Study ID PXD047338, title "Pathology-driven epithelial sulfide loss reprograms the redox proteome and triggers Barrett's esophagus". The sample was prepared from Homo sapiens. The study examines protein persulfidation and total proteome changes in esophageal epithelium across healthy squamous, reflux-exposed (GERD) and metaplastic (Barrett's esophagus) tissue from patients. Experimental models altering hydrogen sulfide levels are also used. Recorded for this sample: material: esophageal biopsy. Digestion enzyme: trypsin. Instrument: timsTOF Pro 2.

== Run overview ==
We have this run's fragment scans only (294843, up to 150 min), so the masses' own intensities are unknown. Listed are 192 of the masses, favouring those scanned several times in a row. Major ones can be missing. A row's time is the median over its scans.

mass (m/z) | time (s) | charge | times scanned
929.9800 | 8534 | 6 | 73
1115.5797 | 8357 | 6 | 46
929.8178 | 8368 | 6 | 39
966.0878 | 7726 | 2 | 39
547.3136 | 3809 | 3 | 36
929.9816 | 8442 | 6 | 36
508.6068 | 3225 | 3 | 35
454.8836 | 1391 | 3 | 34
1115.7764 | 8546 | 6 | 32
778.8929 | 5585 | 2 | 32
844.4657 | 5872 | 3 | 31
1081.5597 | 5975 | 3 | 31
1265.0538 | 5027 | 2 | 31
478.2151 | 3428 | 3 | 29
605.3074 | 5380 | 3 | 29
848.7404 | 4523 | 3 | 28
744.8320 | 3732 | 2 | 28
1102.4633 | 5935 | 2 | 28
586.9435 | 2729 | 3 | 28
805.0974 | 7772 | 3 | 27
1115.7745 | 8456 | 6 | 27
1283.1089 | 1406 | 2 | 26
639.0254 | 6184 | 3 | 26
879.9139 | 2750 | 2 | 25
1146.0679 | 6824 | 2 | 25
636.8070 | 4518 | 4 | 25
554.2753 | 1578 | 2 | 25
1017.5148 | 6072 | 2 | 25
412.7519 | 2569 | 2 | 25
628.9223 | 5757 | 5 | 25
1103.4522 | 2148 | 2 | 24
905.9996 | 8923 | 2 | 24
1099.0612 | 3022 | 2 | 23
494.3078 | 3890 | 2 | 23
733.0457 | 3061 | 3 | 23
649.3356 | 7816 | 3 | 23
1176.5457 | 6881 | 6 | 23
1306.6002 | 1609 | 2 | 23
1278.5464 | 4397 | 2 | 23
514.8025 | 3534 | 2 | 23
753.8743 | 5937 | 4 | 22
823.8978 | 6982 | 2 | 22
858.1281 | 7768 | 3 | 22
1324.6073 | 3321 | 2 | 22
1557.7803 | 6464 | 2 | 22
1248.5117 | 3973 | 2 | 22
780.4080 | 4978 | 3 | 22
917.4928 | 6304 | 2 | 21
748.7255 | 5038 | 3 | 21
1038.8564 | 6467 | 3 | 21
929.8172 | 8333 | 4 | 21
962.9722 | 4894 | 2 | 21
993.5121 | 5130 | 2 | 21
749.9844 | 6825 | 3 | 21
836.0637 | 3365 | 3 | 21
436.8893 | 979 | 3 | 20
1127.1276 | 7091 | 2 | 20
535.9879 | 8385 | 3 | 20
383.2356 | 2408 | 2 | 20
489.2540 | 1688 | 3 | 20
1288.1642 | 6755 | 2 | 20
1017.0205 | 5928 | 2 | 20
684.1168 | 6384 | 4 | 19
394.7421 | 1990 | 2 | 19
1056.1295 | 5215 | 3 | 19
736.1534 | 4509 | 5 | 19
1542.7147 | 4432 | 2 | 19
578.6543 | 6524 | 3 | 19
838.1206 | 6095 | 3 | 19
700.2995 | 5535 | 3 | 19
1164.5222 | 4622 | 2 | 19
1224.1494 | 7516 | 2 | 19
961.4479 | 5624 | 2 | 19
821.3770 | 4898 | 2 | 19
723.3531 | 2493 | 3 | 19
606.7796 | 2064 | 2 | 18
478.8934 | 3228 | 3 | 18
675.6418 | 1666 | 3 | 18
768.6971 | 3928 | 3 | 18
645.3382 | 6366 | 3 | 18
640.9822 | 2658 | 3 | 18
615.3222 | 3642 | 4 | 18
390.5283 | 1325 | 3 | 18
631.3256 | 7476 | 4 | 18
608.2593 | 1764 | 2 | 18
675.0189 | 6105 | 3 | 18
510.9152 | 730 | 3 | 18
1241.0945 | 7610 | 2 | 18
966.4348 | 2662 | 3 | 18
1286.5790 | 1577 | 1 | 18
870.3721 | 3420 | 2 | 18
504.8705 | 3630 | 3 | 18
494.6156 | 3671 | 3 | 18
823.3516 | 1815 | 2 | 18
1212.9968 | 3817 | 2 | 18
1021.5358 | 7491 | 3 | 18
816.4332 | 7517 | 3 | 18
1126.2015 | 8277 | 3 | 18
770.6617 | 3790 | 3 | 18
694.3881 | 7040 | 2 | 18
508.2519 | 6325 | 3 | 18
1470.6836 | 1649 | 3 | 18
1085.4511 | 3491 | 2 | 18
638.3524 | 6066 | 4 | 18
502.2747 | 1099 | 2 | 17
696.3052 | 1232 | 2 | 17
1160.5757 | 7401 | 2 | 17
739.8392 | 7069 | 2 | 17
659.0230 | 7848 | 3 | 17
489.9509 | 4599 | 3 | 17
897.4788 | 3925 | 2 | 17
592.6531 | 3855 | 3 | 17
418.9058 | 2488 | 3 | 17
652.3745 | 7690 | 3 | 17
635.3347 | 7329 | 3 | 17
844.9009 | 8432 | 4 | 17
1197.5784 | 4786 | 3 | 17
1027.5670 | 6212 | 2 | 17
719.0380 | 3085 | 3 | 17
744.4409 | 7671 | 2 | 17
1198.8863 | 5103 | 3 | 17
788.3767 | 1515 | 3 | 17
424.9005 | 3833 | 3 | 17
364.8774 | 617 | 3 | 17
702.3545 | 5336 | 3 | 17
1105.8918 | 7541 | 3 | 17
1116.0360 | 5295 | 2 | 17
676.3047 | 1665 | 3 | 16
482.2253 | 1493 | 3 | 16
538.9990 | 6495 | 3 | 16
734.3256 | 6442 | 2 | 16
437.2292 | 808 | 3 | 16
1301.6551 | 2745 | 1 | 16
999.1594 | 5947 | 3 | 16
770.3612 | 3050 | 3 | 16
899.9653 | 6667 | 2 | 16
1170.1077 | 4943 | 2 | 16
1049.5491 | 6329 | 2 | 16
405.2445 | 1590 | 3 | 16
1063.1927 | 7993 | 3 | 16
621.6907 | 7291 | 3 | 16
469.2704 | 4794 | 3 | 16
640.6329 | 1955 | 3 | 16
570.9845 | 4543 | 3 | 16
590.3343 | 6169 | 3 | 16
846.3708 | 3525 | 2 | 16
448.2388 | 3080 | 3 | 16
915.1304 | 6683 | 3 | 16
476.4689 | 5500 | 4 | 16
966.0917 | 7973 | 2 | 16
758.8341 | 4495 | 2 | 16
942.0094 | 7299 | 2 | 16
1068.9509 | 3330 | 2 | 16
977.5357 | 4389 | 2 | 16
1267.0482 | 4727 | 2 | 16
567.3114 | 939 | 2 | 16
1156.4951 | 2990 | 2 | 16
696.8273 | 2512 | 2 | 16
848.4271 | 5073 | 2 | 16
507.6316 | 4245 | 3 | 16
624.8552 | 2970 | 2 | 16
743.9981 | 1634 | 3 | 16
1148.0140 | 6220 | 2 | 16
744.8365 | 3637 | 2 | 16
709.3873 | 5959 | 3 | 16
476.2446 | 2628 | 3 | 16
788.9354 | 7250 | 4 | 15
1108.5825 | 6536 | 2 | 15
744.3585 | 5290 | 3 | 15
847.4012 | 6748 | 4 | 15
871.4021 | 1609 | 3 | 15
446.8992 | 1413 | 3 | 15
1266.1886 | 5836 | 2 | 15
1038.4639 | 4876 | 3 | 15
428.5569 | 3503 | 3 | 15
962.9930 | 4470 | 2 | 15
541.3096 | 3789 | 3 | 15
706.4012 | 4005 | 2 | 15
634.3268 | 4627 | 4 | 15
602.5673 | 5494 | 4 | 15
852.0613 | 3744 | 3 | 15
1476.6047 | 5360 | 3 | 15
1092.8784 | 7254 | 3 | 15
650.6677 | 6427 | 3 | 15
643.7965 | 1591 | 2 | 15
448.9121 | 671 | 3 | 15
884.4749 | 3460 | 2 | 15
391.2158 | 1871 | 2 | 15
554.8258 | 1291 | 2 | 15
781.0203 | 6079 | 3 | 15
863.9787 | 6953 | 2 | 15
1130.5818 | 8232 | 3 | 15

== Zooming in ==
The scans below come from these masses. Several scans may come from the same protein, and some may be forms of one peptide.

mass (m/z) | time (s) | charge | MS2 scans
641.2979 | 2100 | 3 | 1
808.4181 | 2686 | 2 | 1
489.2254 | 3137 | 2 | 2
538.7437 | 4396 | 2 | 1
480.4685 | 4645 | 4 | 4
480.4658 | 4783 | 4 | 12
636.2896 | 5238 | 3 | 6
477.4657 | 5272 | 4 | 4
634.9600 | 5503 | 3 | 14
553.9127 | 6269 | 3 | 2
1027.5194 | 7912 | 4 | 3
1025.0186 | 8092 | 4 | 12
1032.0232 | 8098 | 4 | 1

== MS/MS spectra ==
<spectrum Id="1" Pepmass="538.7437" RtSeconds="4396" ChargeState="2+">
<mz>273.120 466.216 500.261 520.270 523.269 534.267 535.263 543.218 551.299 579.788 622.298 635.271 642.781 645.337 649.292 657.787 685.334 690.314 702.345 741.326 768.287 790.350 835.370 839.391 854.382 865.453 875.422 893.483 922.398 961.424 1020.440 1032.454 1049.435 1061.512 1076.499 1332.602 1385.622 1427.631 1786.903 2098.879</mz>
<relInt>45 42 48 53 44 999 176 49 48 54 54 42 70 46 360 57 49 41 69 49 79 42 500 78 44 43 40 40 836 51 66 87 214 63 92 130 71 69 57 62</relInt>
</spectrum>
Candidates, best first: {"GPSWDPFRD": "firm, 99%"}
Source protein: Heat shock protein beta-1 (HSPB1, P04792)
Peak assignments:
  273.12 y2-NH3
  534.27 y4
  543.22 b5
  649.29 y5
  835.37 y6
  922.40 y7

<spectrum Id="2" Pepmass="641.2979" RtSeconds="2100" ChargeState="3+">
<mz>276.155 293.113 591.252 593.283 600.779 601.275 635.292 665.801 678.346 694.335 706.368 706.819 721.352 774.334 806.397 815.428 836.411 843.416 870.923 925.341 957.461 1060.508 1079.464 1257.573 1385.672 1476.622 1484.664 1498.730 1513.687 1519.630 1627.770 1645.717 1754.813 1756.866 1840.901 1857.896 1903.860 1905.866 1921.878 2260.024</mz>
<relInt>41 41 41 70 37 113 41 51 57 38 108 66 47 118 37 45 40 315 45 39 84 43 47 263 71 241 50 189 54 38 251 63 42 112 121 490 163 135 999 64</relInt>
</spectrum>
Candidates, best first: {"SFRW(+15.99)LHNEDQM(+15.99)AVEK": "fair, 65%"}
Source protein: Transaldolase (TALDO1, P37837), if the peptide is right
Peak assignments:
  276.16 y2
  593.28 b4
  601.28 b9^2
  635.29 precursor-H2O^3
  706.37 b5
  721.35 y6
  774.33 b12^2
  815.43 a6
  843.42 b6
  957.46 b7
  1079.46 y9
  1476.62 b11
  1513.69 y12-H2O
  1921.88 precursor

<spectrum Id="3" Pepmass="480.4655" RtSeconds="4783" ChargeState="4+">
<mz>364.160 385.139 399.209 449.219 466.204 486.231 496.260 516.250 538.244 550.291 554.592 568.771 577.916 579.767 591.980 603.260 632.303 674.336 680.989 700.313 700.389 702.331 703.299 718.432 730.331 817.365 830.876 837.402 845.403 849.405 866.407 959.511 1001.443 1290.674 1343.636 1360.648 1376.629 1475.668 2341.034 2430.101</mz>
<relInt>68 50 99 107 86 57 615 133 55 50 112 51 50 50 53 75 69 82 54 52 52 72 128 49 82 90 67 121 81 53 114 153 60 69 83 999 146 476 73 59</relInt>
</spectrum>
Candidates, best first: {"GPSW(+15.99)DPFRDWYPHSR": "fair, 65%", "GP(+15.99)SWDPFRDWYPHSR": "speculative, 5%"}
Source protein: Heat shock protein beta-1 (HSPB1, P04792), if the peptide is right
Peak assignments under the best match:
  399.21 y3
  496.26 y4
  632.30 y9^2
  702.33 int PFRDW
  703.30 b11-H2O^2
  845.40 y6
  1343.64 y10-NH3
  1360.65 y10
  1475.67 y11

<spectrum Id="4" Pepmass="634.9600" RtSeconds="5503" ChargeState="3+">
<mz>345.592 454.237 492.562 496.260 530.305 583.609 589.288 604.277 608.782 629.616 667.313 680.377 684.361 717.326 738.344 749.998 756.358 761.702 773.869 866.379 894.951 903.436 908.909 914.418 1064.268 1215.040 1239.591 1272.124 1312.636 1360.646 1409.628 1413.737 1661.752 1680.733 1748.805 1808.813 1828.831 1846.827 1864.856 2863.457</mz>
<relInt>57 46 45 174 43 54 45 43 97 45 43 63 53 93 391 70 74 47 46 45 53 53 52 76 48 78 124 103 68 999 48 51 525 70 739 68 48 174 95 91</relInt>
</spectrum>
Candidates, best first: {"GPSWDPFRDWYPHSR": "good, 90%"}
Source protein: Heat shock protein beta-1 (HSPB1, P04792)
Peak assignments:
  496.26 y4
  738.34 y11^2
  866.38 y13-NH3^2
  914.42 y14-H2O^2
  1360.65 y10
  1661.75 y12

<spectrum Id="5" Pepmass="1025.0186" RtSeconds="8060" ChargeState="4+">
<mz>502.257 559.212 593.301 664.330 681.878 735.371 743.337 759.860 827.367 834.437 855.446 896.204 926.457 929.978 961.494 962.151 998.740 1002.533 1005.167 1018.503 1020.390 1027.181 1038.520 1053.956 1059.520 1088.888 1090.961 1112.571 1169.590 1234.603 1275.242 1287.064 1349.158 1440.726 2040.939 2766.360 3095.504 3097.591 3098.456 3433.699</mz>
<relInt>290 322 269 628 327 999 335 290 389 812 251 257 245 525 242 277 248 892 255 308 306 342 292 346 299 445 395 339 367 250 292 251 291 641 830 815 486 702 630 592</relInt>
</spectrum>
Candidates, best first: {"LPEEW(+3.99)SQWLGGSSWPGYVRPLPPAAIESPAVAAPAYSR": "speculative, 10%", "LPEEWSQW(+3.99)LGGSSWPGYVRPLPPAAIESPAVAAPAYSR": "speculative, 10%", "LPEEWSQWLGGSSW(+3.99)PGYVRPLPPAAIESPAVAAPAYSR": "speculative, 10%"}
Source protein: Heat shock protein beta-1 (HSPB1, P04792), if the peptide is right
Peak assignments under the best match:
  593.30 y5
  664.33 y6
  735.37 y7
  834.44 y8
  1002.53 y10
  2766.36 b25
  3095.50 b28
  3433.70 b32

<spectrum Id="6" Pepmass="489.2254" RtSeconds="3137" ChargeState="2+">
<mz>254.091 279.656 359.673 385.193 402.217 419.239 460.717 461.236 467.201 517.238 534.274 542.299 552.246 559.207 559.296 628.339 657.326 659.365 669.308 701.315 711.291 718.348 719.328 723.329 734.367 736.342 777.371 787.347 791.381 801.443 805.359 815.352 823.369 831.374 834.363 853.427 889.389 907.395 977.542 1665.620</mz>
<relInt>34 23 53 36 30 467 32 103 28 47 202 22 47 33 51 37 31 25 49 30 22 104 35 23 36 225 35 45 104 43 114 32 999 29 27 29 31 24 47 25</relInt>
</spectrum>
Candidates, best first: {"GPSW(+15.99)DPFR": "good, 90%"}
Source protein: Heat shock protein beta-1 (HSPB1, P04792)
Peak assignments:
  359.67 y5-H2O^2
  402.22 y3-NH3
  419.24 y3
  460.72 y7^2
  517.24 y4-NH3
  534.27 y4
  559.21 b5
  719.33 y5-NH3
  736.34 y5
  805.36 y6-H2O
  823.37 y6

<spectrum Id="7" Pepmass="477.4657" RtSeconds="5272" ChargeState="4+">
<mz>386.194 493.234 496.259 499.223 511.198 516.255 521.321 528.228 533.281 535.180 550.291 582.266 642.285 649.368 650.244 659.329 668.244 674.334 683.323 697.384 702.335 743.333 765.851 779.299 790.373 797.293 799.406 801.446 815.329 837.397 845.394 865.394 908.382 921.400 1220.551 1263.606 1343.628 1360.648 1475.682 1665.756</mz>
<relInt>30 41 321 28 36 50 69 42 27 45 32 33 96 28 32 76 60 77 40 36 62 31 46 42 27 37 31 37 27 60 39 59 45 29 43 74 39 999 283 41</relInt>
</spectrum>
Against scan 4, the neutral mass is about 3.98 Da heavier. The peaks in common include that scan's y4 and y10. Shifted by that mass: that scan's y12 to 1665.76.
Candidates, best first: {"GPSW(+3.99)DPFRDWYPHSR": "good, 90%"}
Source protein: Heat shock protein beta-1 (HSPB1, P04792)
Peak assignments:
  496.26 y4
  516.26 int DPFR
  659.33 y5
  702.34 int PFRDW
  845.39 y6
  865.39 int PFRDWY
  1263.61 y9
  1343.63 y10-NH3
  1360.65 y10
  1475.68 y11
  1665.76 y12

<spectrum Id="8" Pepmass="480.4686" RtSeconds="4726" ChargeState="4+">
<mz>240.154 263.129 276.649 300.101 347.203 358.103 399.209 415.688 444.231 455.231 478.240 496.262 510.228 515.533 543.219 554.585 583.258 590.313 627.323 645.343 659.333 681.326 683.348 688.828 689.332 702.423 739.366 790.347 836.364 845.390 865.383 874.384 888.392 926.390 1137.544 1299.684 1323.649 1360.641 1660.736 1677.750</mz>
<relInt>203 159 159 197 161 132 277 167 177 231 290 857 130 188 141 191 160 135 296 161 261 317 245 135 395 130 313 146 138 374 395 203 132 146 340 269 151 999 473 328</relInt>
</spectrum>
Candidates, best first: {"GPSWDPFRDW(+15.99)YPHSR": "speculative, 35%"}
Source protein: Heat shock protein beta-1 (HSPB1, P04792), if the peptide is right
Peak assignments:
  399.21 y3
  496.26 y4
  543.22 b5
  688.83 y10^2
  874.38 y13-NH3^2
  1660.74 y12-NH3
  1677.75 y12

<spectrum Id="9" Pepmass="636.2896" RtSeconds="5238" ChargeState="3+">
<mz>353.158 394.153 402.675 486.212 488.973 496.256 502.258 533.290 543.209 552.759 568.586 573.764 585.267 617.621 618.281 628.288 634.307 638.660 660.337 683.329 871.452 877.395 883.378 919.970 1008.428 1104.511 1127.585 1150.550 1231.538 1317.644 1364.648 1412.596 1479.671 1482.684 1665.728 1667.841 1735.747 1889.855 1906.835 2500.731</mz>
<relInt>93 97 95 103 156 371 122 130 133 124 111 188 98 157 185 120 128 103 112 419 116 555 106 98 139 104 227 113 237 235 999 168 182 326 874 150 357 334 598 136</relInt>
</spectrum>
Candidates, best first: {"GPSWDPFRDW(+3.99)YPHSR": "speculative, 35%"}
Source protein: Heat shock protein beta-1 (HSPB1, P04792), if the peptide is right
Peak assignments:
  496.26 y4
  543.21 b5
  634.31 y9^2
  1231.54 b10-NH3
  1364.65 y10
  1479.67 y11
  1665.73 y12
  1735.75 y13-NH3
  1906.84 precursor

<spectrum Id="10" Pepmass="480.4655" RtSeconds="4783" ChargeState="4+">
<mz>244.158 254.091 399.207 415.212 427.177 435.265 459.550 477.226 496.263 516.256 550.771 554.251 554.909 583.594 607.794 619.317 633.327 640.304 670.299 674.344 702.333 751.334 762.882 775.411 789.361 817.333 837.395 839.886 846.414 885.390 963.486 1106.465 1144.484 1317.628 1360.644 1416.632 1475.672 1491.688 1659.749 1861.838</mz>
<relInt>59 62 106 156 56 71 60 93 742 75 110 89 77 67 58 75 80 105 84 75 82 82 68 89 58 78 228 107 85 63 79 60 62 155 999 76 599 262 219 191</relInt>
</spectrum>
Candidates, best first: {"GPSW(+15.99)DPFRDWYPHSR": "speculative, 30%"}
Source protein: Heat shock protein beta-1 (HSPB1, P04792), if the peptide is right
Peak assignments:
  399.21 y3
  496.26 y4
  516.26 int DPFR
  702.33 int PFRDW
  1360.64 y10
  1475.67 y11
  1659.75 y12-H2O
  1861.84 y14

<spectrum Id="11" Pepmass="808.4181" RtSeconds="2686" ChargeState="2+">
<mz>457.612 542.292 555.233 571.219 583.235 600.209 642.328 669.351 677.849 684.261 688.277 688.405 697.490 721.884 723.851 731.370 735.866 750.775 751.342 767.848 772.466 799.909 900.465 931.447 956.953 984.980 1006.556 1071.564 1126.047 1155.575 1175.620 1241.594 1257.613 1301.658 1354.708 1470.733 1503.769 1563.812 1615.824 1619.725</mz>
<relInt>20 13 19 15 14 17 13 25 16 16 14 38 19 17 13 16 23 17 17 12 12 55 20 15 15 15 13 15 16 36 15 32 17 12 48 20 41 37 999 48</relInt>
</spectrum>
Candidates, best first: {"LGGSQEDQIKNAIDK": "good, 90%"}
Source protein: Transaldolase (TALDO1, P37837)
Peak assignments:
  542.29 y5-H2O
  555.23 b6-NH3
  642.33 y11-H2O^2
  669.35 b13-NH3^2
  677.85 b13^2
  688.41 y6
  799.91 precursor-NH3^2
  1241.59 b12
  1301.66 y11
  1354.71 b13
  1615.82 precursor

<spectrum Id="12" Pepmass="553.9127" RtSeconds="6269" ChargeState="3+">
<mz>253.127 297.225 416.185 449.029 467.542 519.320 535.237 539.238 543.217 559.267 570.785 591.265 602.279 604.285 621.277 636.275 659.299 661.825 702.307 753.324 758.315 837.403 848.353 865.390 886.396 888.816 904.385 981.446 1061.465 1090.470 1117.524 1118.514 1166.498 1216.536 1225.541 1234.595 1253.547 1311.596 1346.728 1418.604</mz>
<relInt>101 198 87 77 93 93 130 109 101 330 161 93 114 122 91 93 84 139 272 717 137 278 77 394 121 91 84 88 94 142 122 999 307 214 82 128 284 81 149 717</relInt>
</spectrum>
Relative to scan 1, the neutral mass is about 583.24 Da heavier. The peaks in common include scan 1's b5. Moved by the same mass: that scan's y4 to 1117.52 (y8 here), y6 to 1418.60 (y10 here).
Candidates, best first: {"GPSWDPFRDWYPH": "firm, 99%"}
Source protein: Heat shock protein beta-1 (HSPB1, P04792)
Peak assignments:
  253.13 y2
  416.19 y3
  543.22 b5
  559.27 y8^2
  602.28 y4
  621.28 int RDWY
  753.32 y11^2
  865.39 int PFRDWY
  1117.52 y8
  1418.60 y10

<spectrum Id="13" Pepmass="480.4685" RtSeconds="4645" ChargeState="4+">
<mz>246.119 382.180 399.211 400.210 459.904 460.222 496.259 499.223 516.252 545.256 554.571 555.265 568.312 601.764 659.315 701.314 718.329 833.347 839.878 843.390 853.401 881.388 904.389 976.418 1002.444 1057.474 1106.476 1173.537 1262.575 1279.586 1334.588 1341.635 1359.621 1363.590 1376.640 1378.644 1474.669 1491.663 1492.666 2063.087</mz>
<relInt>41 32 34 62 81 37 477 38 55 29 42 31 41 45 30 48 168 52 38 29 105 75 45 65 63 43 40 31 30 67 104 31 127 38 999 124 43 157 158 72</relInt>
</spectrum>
Candidates, best first: unidentified

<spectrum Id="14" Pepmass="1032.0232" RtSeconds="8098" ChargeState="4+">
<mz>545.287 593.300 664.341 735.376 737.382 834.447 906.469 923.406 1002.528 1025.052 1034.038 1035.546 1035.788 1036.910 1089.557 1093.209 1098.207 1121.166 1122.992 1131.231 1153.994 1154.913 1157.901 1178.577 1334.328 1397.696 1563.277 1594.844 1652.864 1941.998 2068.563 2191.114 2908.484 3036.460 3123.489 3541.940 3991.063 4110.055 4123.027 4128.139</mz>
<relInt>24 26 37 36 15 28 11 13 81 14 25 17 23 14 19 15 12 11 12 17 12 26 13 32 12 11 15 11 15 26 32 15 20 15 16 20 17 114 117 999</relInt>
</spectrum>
Candidates, best first: {"LPEEW(+31.99)SQWLGGSSWPGYVRPLPPAAIESPAVAAPAYSR": "speculative, 10%", "LPEEWSQW(+31.99)LGGSSWPGYVRPLPPAAIESPAVAAPAYSR": "speculative, 10%", "LPEEWSQWLGGSSW(+31.99)PGYVRPLPPAAIESPAVAAPAYSR": "speculative, 10%"}
Source protein: Heat shock protein beta-1 (HSPB1, P04792), if the peptide is right
Peak assignments under the best match:
  545.29 y11^2
  593.30 y5
  664.34 y6
  735.38 y7
  737.38 y15^2
  834.45 y8
  1002.53 y10
  1089.56 y11
  1397.70 b25^2
  3036.46 b27
  3123.49 b28

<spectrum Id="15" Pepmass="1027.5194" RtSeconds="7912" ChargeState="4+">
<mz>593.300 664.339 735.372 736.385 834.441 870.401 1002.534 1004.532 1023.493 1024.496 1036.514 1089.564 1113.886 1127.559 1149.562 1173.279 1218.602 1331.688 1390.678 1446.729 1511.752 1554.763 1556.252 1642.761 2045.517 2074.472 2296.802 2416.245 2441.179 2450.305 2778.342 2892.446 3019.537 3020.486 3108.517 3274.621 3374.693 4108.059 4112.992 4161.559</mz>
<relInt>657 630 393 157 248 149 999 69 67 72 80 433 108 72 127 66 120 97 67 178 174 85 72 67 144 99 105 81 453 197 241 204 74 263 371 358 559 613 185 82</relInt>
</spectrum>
Candidates, best first: unassigned

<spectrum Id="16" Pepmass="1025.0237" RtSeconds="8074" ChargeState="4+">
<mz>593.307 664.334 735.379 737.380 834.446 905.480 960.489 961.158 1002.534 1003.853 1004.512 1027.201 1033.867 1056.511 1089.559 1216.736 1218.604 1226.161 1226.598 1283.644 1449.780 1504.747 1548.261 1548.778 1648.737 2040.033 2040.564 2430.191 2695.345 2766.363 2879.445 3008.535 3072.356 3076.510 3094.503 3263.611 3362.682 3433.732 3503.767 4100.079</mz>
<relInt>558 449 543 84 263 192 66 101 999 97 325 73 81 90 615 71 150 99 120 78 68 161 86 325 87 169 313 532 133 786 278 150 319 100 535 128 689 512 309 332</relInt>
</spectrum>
Candidates, best first: {"LPEEWSQWLGGSSW(+3.99)PGYVRPLPPAAIESPAVAAPAYSR": "speculative, 15%", "LPEEW(+3.99)SQWLGGSSWPGYVRPLPPAAIESPAVAAPAYSR": "speculative, 10%", "LPEEWSQW(+3.99)LGGSSWPGYVRPLPPAAIESPAVAAPAYSR": "speculative, 10%"}
Source protein: Heat shock protein beta-1 (HSPB1, P04792), if the peptide is right
Peak assignments under the best match:
  593.31 y5
  664.33 y6
  735.38 y7
  737.38 y15^2
  834.45 y8
  905.48 y9
  1002.53 y10
  1089.56 y11
  1218.60 y12
  1226.60 b10
  1504.75 b27^2
  1548.26 b28^2
  2430.19 b21
  2695.35 b24
  2766.36 b25
  2879.45 b26
  3008.54 b27
  3263.61 b30
  3362.68 b31
  3433.73 b32

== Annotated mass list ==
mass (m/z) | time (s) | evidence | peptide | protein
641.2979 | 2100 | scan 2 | SFRW(+15.99)LHNEDQM(+15.99)AVEK (uncertain) | TALDO1, if the peptide is right
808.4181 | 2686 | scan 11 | LGGSQEDQIKNAIDK | TALDO1
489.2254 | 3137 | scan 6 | GPSW(+15.99)DPFR | HSPB1
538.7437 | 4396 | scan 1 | GPSWDPFRD | HSPB1
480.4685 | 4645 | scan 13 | not assigned | -
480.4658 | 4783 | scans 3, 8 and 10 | GPSW(+15.99)DPFRDWYPHSR (uncertain) | HSPB1, if the peptide is right
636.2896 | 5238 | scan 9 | GPSWDPFRDW(+3.99)YPHSR (only a guess) | HSPB1, if the peptide is right
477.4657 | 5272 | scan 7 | GPSW(+3.99)DPFRDWYPHSR | HSPB1
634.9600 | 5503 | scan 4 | GPSWDPFRDWYPHSR | HSPB1
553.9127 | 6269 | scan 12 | GPSWDPFRDWYPH | HSPB1
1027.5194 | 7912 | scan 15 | not assigned | -
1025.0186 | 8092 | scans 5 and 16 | LPEEWSQWLGGSSW(+3.99)PGYVRPLPPAAIESPAVAAPAYSR (only a guess) | HSPB1, if the peptide is right
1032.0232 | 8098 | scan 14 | LPEEW(+31.99)SQWLGGSSWPGYVRPLPPAAIESPAVAAPAYSR (only a guess) | HSPB1, if the peptide is right

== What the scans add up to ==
- Scans 1, 4, 6, 7 and 12: 4 peptides of Heat shock protein beta-1 (HSPB1, P04792). These scans cover residues 13-27 of its 205 residues. Scans 3, 5, 8, 9, 10, 14 and 16 may belong here too.